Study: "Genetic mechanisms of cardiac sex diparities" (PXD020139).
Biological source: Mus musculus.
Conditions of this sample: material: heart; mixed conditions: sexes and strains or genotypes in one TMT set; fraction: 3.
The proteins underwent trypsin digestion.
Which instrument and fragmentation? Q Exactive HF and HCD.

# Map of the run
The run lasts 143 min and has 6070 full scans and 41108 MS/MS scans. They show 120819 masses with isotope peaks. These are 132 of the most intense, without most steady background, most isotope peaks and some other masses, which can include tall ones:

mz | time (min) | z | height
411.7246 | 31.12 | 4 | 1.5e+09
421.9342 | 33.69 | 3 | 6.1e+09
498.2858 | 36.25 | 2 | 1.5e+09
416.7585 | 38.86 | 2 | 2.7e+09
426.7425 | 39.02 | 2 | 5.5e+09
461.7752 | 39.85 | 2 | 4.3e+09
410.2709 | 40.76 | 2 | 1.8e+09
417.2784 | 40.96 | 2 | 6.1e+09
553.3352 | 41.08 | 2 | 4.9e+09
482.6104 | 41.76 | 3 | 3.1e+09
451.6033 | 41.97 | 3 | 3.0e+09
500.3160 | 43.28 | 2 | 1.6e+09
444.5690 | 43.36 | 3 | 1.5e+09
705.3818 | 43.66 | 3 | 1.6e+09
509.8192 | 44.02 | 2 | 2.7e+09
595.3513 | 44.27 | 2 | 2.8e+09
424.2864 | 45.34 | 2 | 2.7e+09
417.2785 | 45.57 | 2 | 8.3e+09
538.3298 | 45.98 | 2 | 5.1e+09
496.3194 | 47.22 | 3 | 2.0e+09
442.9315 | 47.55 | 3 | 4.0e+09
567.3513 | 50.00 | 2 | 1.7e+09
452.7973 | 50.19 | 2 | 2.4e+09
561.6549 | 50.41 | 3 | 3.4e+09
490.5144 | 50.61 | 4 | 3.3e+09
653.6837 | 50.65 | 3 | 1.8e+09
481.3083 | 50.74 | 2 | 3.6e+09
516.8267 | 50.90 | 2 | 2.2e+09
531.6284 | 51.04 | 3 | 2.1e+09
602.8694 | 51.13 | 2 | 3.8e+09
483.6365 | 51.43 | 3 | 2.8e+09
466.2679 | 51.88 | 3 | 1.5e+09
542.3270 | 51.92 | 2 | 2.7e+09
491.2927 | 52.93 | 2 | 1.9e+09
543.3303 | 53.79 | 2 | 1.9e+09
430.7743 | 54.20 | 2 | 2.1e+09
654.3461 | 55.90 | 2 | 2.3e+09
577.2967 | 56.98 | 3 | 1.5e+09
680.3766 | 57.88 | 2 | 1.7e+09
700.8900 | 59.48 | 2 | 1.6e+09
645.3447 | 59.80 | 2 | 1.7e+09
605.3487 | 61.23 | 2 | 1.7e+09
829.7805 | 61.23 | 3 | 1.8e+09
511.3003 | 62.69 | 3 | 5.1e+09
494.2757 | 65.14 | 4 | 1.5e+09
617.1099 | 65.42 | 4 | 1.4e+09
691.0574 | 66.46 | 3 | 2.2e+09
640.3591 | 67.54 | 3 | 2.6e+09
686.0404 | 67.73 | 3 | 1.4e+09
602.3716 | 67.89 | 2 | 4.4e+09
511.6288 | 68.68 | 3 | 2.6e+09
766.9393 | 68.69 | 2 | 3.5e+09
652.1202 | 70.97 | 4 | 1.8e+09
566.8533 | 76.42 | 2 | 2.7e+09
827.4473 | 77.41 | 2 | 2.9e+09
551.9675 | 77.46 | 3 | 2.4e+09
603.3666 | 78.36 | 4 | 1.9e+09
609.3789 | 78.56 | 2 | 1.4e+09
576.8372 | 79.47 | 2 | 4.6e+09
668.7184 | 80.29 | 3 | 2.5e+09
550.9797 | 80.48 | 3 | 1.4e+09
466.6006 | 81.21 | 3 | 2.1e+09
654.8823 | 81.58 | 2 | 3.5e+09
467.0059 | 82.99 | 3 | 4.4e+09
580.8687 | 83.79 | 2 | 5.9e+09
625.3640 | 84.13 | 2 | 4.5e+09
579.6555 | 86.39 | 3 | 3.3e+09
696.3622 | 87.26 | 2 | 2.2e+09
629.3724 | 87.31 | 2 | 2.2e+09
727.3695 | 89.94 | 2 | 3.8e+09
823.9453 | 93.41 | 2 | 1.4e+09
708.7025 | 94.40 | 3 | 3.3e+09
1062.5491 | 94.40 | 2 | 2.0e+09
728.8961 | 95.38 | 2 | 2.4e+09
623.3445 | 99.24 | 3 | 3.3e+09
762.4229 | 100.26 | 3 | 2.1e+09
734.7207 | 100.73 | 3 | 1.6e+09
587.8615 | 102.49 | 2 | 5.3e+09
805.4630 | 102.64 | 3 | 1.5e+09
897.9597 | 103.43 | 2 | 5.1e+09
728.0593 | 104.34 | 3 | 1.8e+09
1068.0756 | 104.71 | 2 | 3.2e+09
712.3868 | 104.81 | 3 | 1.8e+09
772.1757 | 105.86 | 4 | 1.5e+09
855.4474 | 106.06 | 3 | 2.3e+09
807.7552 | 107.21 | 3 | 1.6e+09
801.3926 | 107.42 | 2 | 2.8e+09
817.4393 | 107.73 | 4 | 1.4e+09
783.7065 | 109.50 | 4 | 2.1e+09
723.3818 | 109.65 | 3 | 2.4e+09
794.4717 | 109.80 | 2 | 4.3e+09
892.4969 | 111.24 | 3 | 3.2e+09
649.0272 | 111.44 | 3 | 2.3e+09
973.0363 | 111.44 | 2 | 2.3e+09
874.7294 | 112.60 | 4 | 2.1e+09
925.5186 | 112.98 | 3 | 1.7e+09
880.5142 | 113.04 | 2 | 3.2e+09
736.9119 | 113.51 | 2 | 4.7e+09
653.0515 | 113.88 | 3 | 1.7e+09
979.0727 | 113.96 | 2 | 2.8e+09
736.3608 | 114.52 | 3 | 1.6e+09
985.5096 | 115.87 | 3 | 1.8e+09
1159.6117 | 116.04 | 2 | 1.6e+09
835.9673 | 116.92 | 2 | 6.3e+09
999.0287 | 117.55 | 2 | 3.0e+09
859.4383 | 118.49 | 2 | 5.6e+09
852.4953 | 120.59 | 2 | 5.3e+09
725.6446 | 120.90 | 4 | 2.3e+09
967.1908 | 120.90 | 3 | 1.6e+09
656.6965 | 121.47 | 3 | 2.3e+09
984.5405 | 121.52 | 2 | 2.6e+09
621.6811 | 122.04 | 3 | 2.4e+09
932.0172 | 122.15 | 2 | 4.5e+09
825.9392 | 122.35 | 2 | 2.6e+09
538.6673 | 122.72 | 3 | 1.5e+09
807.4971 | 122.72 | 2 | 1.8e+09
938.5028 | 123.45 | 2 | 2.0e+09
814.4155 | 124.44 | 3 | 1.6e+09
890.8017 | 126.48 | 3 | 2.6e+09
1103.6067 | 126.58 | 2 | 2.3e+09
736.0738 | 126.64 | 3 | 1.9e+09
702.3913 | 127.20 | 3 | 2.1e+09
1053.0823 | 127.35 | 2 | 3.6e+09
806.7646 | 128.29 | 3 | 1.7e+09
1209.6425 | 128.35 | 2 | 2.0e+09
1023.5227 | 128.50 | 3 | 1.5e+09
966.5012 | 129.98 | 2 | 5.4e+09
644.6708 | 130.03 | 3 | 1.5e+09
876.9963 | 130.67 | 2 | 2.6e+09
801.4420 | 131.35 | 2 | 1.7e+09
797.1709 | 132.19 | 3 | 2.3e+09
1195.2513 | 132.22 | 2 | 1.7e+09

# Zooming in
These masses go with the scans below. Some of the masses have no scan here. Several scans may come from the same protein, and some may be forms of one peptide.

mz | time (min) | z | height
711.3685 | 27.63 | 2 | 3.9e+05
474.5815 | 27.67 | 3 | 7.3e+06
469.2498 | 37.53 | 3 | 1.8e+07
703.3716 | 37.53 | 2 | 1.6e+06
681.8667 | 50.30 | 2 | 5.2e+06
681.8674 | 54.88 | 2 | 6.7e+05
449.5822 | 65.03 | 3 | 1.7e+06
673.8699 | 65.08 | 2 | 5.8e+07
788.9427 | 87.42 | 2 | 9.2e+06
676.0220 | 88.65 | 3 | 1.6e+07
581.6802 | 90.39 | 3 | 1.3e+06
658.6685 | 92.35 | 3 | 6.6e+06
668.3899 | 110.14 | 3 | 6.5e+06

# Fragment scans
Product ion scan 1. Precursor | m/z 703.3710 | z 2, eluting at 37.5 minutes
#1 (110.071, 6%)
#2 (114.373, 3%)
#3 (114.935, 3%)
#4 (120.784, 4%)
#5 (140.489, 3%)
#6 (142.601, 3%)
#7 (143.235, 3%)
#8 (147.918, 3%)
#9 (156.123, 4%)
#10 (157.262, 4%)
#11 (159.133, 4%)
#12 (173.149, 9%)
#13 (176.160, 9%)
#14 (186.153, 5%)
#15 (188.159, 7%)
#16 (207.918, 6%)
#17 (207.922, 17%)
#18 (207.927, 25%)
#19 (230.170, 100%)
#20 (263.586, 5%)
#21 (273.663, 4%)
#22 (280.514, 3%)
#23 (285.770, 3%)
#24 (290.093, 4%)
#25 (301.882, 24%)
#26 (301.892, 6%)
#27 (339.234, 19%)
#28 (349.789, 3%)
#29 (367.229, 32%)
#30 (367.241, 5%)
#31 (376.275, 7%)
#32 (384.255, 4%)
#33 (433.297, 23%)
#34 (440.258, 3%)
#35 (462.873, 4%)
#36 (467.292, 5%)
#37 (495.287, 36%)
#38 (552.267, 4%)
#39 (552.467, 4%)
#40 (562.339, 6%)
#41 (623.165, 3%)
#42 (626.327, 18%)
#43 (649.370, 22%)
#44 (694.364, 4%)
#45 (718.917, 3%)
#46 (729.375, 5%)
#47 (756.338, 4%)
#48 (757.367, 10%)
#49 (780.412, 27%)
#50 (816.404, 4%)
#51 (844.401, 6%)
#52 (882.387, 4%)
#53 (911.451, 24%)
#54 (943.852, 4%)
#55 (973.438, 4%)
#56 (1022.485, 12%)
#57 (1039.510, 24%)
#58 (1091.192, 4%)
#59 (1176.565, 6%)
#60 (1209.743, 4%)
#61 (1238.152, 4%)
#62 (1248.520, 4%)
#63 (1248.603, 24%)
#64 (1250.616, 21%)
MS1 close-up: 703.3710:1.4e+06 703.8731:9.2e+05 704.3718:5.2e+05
Assigned peaks:
110.071	immonium H
230.170	intact tag
339.234	a1
367.229	b1
376.275	y1
433.297	y2
467.292	a2
495.287	b2
562.339	y3
626.327	b3
649.370	y4
694.364	precursor-18^2+
729.375	a4
757.367	b4
780.412	y5
816.404	a5
844.401	b5
911.451	y6
973.438	b6
1022.485	y7-17
1039.510	y7
Interpretation: [TMT6plex]-HQMMSEGK[TMT6plex] (almost certain, 99%)
Protein: Titin (Ttn, A2ASS6)

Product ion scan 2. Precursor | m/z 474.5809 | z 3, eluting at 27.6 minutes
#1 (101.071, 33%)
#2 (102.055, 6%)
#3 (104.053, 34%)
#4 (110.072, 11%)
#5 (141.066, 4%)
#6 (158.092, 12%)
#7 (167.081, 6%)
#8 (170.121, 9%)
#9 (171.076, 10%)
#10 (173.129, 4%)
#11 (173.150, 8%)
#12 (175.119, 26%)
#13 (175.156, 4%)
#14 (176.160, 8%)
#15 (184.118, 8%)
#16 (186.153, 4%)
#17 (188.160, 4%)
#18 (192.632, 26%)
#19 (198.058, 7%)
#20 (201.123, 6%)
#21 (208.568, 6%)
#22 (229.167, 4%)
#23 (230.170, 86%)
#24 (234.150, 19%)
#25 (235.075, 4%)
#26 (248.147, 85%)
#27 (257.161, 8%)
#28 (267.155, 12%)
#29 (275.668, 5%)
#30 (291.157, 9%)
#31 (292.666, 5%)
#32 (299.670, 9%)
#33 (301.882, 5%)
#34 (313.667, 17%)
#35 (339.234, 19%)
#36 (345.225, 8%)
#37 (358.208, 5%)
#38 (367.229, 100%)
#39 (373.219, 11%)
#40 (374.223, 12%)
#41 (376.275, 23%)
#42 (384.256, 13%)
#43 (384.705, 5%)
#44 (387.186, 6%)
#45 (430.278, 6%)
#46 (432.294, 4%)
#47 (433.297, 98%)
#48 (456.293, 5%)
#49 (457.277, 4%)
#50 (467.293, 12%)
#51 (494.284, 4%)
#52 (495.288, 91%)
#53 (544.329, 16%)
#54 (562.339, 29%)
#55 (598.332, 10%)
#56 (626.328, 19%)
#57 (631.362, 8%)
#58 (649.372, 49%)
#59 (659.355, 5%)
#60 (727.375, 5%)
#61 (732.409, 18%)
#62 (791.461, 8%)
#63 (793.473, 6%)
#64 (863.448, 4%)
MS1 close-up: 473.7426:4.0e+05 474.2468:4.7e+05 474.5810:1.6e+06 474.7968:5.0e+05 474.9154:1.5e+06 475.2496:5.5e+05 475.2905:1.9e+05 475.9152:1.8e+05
Compared with scan 1, the neutral mass is about 15.99 Da heavier. Recurring here: scan 1's b1, b2, b3, y1, y2, y3 and y4.
Assigned peaks:
101.071	immonium Q
102.055	immonium E
104.053	immonium M
110.072	immonium H
184.118	b1^2+
230.170	intact tag
235.075	internal-M[Oxidation]S
248.147	b2^2+
313.667	b3^2+
339.234	a1
367.229	b1
376.275	y1
387.186	b4^2+
433.297	y2
467.293	a2
495.288	b2
544.329	y3-18
562.339	y3
598.332	a3
626.328	b3
631.362	y4-18
649.372	y4
732.409	y5-64
863.448	y6-64
Interpretation: [TMT6plex]-HQMM[Oxidation]SEGK[TMT6plex] (almost certain, 99%)
Protein: Titin (Ttn, A2ASS6)

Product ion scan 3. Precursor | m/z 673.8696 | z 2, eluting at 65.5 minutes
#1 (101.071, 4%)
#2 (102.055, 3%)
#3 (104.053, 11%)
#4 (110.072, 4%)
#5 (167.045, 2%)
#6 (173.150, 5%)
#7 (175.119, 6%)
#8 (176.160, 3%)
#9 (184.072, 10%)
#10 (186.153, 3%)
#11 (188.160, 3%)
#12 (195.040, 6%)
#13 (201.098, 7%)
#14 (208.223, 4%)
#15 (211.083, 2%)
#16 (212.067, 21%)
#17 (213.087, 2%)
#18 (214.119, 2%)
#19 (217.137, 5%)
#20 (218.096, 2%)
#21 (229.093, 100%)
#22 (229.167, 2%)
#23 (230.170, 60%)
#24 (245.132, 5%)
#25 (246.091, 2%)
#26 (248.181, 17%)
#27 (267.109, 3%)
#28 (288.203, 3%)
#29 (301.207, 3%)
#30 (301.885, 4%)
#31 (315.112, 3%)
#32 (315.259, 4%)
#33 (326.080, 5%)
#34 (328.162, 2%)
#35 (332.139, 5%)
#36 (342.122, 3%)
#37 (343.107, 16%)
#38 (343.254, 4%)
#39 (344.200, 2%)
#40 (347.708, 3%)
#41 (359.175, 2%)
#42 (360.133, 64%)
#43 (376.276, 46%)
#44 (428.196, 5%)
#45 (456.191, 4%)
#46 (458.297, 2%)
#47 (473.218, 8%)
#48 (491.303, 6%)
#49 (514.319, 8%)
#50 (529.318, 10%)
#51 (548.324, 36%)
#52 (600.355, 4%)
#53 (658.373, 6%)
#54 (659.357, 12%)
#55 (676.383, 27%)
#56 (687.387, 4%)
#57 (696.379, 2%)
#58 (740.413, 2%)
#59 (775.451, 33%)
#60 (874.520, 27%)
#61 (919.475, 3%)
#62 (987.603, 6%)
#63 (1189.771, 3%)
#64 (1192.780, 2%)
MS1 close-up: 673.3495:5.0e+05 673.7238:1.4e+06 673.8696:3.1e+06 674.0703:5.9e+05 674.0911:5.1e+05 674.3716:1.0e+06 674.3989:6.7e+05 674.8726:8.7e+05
Assigned peaks:
101.071	immonium Q
104.053	immonium M
201.098	a2
211.083	b2-18
212.067	b2-17
217.137	internal-MI-28
218.096	internal-NM-28
229.093	b2
230.170	intact tag
245.132	internal-MI
246.091	internal-NM
332.139	a3
342.122	b3-18
343.107	b3-17
344.200	internal-MIV
359.175	internal-NMI
360.133	b3
376.276	y1
456.191	b4-17
473.218	b4
491.303	y2
548.324	y3
658.373	y4-18
659.357	y4-17
676.383	y4
775.451	y5
874.520	y6
987.603	y7
Interpretation: NNMIVVQGDK[TMT6plex] (almost certain, 99%)
Protein: Titin (Ttn, A2ASS6)

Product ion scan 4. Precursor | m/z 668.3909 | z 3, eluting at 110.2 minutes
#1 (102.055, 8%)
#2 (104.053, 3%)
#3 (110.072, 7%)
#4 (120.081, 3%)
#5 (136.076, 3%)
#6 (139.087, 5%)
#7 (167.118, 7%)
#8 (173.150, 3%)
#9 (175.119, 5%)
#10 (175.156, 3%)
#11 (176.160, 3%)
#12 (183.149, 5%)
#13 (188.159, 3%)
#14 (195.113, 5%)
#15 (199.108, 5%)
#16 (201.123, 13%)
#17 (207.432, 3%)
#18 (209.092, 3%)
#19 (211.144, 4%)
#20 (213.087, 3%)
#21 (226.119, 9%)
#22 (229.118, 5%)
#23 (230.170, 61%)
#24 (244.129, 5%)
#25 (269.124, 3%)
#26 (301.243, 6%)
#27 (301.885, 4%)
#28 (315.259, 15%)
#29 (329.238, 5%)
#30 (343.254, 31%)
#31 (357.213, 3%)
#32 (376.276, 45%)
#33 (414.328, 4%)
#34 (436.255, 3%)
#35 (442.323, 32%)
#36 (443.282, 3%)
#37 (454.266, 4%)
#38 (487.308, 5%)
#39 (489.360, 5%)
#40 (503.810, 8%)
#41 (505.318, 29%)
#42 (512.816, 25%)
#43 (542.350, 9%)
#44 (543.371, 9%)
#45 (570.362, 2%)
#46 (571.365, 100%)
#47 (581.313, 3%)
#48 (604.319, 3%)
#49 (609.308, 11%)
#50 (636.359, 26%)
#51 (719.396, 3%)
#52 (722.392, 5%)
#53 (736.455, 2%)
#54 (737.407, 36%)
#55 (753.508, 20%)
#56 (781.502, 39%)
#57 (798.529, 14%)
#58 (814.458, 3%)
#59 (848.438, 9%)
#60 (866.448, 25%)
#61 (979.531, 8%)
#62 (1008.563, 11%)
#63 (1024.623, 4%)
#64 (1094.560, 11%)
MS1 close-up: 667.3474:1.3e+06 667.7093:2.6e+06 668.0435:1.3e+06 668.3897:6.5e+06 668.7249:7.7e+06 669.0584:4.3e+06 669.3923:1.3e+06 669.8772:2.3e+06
Assigned peaks:
102.055	immonium E
104.053	immonium M
230.170	intact tag
376.276	y1
487.308	y2-18
503.810	b7-18^2+
505.318	y2
512.816	b7^2+
636.359	y3
719.396	y4-18
737.407	y4
848.438	y5-18
866.448	y5
979.531	y6
1024.623	b7
1094.560	y7
Interpretation: IVEPLK[TMT6plex]DIETMEK[TMT6plex] (almost certain, 99%)
Protein: Titin (Ttn, A2ASS6)

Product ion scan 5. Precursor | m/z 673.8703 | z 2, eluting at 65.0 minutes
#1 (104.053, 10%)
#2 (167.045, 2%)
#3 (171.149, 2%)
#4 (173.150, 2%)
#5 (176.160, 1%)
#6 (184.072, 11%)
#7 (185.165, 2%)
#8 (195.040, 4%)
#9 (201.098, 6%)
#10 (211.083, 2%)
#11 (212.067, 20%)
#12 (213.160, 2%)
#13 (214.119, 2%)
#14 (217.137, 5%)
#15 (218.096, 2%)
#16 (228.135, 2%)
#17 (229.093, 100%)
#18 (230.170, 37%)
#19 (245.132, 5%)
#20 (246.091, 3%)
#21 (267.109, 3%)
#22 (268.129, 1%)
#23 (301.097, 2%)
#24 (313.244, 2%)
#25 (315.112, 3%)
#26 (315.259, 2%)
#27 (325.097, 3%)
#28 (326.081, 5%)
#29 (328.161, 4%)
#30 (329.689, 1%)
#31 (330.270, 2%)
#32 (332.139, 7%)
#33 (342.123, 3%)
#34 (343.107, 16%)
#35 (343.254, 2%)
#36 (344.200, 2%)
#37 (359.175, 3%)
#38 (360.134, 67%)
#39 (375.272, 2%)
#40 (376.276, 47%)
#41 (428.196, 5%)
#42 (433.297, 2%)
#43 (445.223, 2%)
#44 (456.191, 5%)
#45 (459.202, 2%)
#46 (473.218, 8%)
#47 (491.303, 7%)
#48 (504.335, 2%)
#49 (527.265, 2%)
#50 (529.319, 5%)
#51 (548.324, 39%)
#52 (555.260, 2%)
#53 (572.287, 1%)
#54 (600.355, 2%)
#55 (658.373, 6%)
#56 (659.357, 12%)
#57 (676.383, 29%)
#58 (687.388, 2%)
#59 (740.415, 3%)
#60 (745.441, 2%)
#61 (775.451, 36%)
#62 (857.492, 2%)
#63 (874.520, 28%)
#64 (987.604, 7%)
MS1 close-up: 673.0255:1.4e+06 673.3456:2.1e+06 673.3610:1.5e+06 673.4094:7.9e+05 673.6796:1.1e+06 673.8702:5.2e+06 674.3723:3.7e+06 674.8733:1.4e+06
The same precursor as scan 3 and at about the same time. Recurring here: that scan's b4, y1, y2, y3, y4, y5, y6 and y7.
Assigned peaks:
104.053	immonium M
185.165	internal-IV-28
201.098	a2
211.083	b2-18
212.067	b2-17
213.160	internal-IV
217.137	internal-MI-28
218.096	internal-NM-28
228.135	internal-VQ
229.093	b2
230.170	intact tag
245.132	internal-MI
246.091	internal-NM
332.139	a3
342.123	b3-18
343.107	b3-17
344.200	internal-MIV
359.175	internal-NMI
360.134	b3
376.276	y1
445.223	a4
456.191	b4-17
473.218	b4
491.303	y2
548.324	y3
555.260	b5-17
572.287	b5
658.373	y4-18
659.357	y4-17
676.383	y4
775.451	y5
857.492	y6-17
874.520	y6
987.604	y7
Interpretation: NNMIVVQGDK[TMT6plex] (almost certain, 99%)
Protein: Titin (Ttn, A2ASS6)

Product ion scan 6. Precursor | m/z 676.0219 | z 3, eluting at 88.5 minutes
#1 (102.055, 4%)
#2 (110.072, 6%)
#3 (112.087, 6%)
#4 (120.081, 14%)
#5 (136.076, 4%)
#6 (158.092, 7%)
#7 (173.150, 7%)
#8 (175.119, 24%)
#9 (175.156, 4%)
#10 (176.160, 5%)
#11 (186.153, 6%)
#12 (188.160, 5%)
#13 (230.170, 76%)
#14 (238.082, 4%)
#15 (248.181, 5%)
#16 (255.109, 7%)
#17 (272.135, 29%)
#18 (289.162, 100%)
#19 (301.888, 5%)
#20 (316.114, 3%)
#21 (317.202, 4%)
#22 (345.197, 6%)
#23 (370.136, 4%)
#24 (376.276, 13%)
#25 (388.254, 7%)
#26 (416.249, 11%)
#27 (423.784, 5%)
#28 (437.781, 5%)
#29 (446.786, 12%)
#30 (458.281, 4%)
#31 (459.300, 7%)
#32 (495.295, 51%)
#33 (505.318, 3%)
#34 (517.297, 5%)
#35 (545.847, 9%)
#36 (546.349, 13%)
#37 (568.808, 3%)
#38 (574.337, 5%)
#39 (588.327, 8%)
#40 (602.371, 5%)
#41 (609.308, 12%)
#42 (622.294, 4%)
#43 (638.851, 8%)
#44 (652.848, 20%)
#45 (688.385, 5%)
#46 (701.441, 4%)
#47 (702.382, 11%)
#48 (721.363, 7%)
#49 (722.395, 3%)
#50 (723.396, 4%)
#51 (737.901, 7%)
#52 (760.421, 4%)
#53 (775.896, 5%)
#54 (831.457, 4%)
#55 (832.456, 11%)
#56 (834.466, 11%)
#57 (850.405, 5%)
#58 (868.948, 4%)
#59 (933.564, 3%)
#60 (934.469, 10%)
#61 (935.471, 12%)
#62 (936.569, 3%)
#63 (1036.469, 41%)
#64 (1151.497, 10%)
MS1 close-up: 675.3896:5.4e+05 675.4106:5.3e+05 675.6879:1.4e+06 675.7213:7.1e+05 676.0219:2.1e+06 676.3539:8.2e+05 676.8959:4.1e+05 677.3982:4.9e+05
Assigned peaks:
102.055	immonium E
112.087	immonium R-17
120.081	immonium F
158.092	y1-17
175.119	y1
230.170	intact tag
272.135	y2-17
289.162	y2
316.114	internal-GEE
388.254	a1
416.249	b1
437.781	b3^2+
495.295	b4^2+
517.297	b2
574.337	internal-TK[TMT6plex]N[Deamidated]
588.327	b6^2+
622.294	y5
652.848	b7^2+
702.382	b8^2+
721.363	y6
737.901	b9^2+
850.405	y7
868.948	b11^2+
1036.469	y9
1151.497	y10
Interpretation: [TMT6plex]-WTK[TMT6plex]N[Deamidated]GEEVAFDNR isolated at M+1 (highly likely, 90%)
Protein: Titin (Ttn, A2ASS6)

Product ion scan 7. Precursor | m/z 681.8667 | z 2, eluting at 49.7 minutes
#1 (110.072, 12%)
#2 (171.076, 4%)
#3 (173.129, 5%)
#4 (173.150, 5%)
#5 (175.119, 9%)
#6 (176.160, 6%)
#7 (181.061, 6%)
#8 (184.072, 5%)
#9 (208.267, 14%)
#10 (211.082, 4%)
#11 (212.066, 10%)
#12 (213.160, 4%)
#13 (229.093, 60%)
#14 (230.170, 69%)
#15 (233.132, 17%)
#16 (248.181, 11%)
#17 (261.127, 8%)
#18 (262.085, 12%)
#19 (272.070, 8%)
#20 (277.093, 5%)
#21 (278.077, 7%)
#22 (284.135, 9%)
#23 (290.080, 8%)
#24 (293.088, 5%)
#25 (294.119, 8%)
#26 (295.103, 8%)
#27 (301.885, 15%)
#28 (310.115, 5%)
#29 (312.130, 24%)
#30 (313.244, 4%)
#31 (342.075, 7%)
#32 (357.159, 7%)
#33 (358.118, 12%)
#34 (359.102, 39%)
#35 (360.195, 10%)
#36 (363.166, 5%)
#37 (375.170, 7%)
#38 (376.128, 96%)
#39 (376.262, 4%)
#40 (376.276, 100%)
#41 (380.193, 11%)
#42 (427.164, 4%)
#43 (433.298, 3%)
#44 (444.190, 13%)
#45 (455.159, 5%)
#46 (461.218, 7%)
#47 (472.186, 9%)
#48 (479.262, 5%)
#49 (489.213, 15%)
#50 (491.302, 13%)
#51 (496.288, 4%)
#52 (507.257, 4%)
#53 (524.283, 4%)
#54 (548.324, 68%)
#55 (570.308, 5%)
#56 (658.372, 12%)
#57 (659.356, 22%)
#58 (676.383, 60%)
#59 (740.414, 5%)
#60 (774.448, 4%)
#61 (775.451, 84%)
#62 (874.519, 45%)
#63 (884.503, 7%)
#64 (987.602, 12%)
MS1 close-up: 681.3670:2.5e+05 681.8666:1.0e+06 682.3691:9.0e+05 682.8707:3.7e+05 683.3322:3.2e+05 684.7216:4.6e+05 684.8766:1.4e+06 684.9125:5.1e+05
Compared with scan 5, this peptide measures about 15.99 Da heavier. The peaks in common include that scan's b2, y1, y2, y3, y4, y5, y6 and y7. Moved by the same mass: that scan's b3 to 376.128, b4 to 489.213.
Assigned peaks:
211.082	b2-18
212.066	b2-17
213.160	internal-IV
229.093	b2
230.170	intact tag
233.132	internal-M[Oxidation]I-28
261.127	internal-M[Oxidation]I
262.085	internal-NM[Oxidation]
312.130	b3-64
358.118	b3-18
359.102	b3-17
360.195	internal-M[Oxidation]IV
375.170	internal-NM[Oxidation]I
376.128	b3
376.276	y1
461.218	a4
472.186	b4-17
489.213	b4
491.302	y2
524.283	b5-64
548.324	y3
658.372	y4-18
659.356	y4-17
676.383	y4
775.451	y5
874.519	y6
987.602	y7
Interpretation: NNM[Oxidation]IVVQGDK[TMT6plex] (almost certain, 99%)
Protein: Titin (Ttn, A2ASS6)

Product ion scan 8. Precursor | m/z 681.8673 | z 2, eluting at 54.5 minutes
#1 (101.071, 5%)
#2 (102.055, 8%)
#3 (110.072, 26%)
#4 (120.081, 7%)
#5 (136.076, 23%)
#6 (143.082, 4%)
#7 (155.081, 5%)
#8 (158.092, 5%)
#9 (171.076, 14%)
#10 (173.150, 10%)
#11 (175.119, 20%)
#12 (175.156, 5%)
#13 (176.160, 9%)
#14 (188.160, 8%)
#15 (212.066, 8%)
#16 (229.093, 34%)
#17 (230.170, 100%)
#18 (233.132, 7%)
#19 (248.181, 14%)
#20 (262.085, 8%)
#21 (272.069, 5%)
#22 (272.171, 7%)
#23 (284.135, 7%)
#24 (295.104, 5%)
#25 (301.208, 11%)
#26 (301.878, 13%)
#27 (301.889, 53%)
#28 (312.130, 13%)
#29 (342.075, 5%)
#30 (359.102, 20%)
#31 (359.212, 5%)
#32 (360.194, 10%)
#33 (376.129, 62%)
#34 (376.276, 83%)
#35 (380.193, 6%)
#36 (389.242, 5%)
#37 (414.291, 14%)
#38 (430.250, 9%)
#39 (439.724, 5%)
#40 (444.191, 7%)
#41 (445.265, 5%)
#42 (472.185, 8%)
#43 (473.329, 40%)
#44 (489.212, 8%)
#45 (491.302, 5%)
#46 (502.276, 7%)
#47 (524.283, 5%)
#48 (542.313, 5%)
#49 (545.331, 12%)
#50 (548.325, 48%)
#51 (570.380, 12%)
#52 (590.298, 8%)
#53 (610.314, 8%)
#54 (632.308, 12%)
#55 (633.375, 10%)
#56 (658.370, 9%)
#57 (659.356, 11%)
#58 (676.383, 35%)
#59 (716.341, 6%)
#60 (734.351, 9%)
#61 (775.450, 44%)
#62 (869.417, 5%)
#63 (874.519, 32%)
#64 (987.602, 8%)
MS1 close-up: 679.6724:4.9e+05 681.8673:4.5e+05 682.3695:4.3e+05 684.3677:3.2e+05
The same precursor as scan 7, but 5 min later. Recurring here: that scan's b4, y1, y2, y3, y4, y5, y6 and y7.
Assigned peaks:
101.071	immonium Q
212.066	b2-17
229.093	b2
230.170	intact tag
262.085	internal-NM[Oxidation]
312.130	b3-64
359.102	b3-17
360.194	internal-M[Oxidation]IV
376.129	b3
376.276	y1
472.185	b4-17
489.212	b4
491.302	y2
524.283	b5-64
548.325	y3
658.370	y4-18
659.356	y4-17
676.383	y4
775.450	y5
874.519	y6
987.602	y7
Interpretation: NNM[Oxidation]IVVQGDK[TMT6plex] (almost certain, 99%)
Protein: Titin (Ttn, A2ASS6)

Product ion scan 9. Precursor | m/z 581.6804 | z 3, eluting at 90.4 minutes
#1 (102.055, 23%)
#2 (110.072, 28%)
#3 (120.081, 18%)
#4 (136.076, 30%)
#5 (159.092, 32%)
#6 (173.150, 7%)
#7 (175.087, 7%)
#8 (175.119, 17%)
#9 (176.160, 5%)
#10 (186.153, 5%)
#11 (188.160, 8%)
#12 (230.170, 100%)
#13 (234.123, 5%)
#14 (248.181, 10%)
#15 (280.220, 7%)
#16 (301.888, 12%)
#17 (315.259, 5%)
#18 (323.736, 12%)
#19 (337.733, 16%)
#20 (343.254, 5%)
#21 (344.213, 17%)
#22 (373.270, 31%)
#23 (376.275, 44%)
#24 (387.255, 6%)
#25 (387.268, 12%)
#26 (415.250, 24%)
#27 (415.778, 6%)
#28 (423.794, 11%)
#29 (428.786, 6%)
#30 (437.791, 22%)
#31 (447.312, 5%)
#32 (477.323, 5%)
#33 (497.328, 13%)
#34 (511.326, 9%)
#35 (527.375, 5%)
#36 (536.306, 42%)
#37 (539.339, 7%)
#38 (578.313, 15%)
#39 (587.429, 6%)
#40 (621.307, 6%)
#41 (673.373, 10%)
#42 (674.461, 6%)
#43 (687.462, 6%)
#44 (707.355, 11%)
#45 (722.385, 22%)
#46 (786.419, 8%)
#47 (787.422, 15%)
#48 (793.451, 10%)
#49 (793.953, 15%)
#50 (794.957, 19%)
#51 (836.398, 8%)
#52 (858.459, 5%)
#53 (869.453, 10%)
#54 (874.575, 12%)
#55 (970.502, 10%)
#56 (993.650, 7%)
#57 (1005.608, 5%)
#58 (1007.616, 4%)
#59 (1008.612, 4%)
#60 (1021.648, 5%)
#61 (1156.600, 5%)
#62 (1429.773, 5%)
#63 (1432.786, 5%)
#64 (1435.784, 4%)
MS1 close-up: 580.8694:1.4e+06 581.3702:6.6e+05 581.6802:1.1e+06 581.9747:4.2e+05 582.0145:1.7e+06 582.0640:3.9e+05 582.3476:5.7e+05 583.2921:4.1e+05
Assigned peaks:
120.081	immonium F
159.092	immonium W
230.170	intact tag
337.733	b2^2+
376.275	y1
387.268	b3^2+
428.786	b4-18^2+
437.791	b4^2+
511.326	b5^2+
536.306	y2
587.429	b1
674.461	b2
722.385	y3
869.453	y4
874.575	b4
970.502	y5
993.650	a5
1021.648	b5
1156.600	y7
Interpretation: [TMT6plex]-K[TMT6plex]SVTFWC[Carbamidomethyl]K[TMT6plex] (almost certain, 99%)
Protein: Titin (Ttn, A2ASS6)

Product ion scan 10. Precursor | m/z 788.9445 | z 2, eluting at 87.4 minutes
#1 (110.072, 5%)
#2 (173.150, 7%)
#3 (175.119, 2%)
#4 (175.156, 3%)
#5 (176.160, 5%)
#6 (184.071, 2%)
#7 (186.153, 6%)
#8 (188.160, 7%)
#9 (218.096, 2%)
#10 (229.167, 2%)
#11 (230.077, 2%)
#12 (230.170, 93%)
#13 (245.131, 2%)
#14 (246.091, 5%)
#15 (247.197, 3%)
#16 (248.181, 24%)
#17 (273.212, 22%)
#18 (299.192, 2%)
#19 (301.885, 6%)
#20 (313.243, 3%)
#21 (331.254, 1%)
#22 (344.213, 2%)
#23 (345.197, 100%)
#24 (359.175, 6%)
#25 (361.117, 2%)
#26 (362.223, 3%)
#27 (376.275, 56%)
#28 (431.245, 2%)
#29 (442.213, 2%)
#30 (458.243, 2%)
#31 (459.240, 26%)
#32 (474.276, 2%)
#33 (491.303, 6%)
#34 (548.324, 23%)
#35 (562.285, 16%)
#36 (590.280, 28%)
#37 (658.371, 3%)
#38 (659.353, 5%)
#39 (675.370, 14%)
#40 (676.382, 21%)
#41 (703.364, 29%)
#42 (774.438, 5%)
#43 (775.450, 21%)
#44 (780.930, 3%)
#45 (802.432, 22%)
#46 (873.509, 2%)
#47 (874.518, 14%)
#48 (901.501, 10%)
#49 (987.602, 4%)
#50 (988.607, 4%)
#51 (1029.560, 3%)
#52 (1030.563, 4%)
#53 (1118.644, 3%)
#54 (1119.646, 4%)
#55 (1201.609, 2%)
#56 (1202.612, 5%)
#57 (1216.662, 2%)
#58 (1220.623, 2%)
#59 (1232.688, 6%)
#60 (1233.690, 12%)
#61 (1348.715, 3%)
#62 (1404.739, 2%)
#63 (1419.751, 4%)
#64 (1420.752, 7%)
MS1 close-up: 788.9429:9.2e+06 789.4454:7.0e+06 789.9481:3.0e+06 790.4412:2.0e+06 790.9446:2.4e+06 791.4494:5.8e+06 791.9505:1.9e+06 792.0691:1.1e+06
Against scan 5, this peptide measures about 230.15 Da heavier. The peaks in common include that scan's y1, y2, y3, y4, y5, y6 and y7. Shifted by that mass: that scan's b2 to 459.240, b3 to 590.280, b4 to 703.364, b5 to 802.432.
Assigned peaks:
218.096	internal-NM-28
230.170	intact tag
245.131	internal-MI
246.091	internal-NM
345.197	b1
359.175	internal-NMI
376.275	y1
431.245	a2
442.213	b2-17
458.243	internal-NMIV
459.240	b2
474.276	y2-17
491.303	y2
548.324	y3
562.285	a3
590.280	b3
658.371	y4-18
659.353	y4-17
675.370	a4
676.382	y4
703.364	b4
774.438	a5
775.450	y5
802.432	b5
873.509	a6
874.518	y6
901.501	b6
987.602	y7
988.607	y7 13C
1029.560	b7
1118.644	y8
1119.646	y8 13C
1201.609	b9
1232.688	y9
Interpretation: [TMT6plex]-N[Deamidated]NMIVVQGDK[TMT6plex] (highly likely, 95%)
Protein: Titin (Ttn, A2ASS6)

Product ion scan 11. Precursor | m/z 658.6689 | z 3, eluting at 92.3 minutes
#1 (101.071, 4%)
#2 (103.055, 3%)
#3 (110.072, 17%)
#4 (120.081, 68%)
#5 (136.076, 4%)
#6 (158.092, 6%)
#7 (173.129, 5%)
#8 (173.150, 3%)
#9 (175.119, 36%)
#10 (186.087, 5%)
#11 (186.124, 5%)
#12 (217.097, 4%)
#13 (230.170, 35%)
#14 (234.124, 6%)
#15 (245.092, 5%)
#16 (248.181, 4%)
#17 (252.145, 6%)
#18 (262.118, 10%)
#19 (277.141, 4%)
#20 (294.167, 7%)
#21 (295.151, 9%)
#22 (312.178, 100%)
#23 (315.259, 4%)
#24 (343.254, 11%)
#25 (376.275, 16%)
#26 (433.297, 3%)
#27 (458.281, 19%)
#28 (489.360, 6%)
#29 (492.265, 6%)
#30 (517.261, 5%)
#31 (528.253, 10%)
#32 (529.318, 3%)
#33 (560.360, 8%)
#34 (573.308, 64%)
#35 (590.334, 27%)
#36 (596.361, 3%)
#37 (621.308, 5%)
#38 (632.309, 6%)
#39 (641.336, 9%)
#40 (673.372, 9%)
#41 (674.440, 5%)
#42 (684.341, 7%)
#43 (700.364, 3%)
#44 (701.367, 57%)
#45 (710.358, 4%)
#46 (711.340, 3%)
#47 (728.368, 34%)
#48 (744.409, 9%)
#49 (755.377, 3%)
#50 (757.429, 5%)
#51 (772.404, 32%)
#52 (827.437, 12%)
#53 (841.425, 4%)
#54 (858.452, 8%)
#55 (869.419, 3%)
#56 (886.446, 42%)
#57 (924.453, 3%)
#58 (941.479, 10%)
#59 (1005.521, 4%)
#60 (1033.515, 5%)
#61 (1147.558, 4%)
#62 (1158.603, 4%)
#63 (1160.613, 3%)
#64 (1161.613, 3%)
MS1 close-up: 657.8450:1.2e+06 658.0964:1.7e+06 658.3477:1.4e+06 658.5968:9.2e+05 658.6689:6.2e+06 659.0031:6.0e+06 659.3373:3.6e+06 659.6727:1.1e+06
Assigned peaks:
101.071	immonium Q
110.072	immonium H
120.081	immonium F
158.092	y1-17
175.119	y1
186.087	internal-AN
230.170	intact tag
234.124	internal-NF-28
262.118	internal-NF
294.167	y2-18
295.151	y2-17
312.178	y2
315.259	a1
343.254	b1
458.281	b2
528.253	y4
573.308	b3
641.336	y5
673.372	a4
684.341	b4-17
701.367	b4
710.358	y6-18
711.340	y6-17
728.368	y6
744.409	a5
755.377	b5-17
772.404	b5
827.437	y7
858.452	a6
869.419	b6-17
886.446	b6
924.453	y8-17
941.479	y8
1005.521	a7
1033.515	b7
1147.558	b8
Interpretation: [TMT6plex]-LDDQANFNVSLTN[Deamidated]HR (almost certain, 99%)
Protein: Titin (Ttn, A2ASS6)

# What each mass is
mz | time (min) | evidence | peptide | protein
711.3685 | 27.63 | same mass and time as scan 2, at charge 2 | [TMT6plex]-HQMM[Oxidation]SEGK[TMT6plex] | Ttn
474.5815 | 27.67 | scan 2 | [TMT6plex]-HQMM[Oxidation]SEGK[TMT6plex] | Ttn
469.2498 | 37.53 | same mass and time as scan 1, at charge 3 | [TMT6plex]-HQMMSEGK[TMT6plex] | Ttn
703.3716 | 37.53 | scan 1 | [TMT6plex]-HQMMSEGK[TMT6plex] | Ttn
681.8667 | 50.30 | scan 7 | NNM[Oxidation]IVVQGDK[TMT6plex] | Ttn
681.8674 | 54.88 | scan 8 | NNM[Oxidation]IVVQGDK[TMT6plex] | Ttn
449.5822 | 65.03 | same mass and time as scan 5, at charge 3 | NNMIVVQGDK[TMT6plex] | Ttn
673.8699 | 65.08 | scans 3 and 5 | NNMIVVQGDK[TMT6plex] | Ttn
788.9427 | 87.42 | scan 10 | [TMT6plex]-N[Deamidated]NMIVVQGDK[TMT6plex] | Ttn
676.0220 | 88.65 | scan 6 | [TMT6plex]-WTK[TMT6plex]N[Deamidated]GEEVAFDNR isolated at M+1 | Ttn
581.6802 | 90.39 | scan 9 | [TMT6plex]-K[TMT6plex]SVTFWC[Carbamidomethyl]K[TMT6plex] | Ttn
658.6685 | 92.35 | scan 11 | [TMT6plex]-LDDQANFNVSLTN[Deamidated]HR | Ttn
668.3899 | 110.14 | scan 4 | IVEPLK[TMT6plex]DIETMEK[TMT6plex] | Ttn

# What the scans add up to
- Scans 1, 2, 3, 4, 5, 6, 7, 8, 9, 10 and 11: 6 peptides of Titin (Ttn, A2ASS6). These scans cover residues 14492-14506, 14525-14545, 14555-14567 and 14736-14753 of its 35213 residues.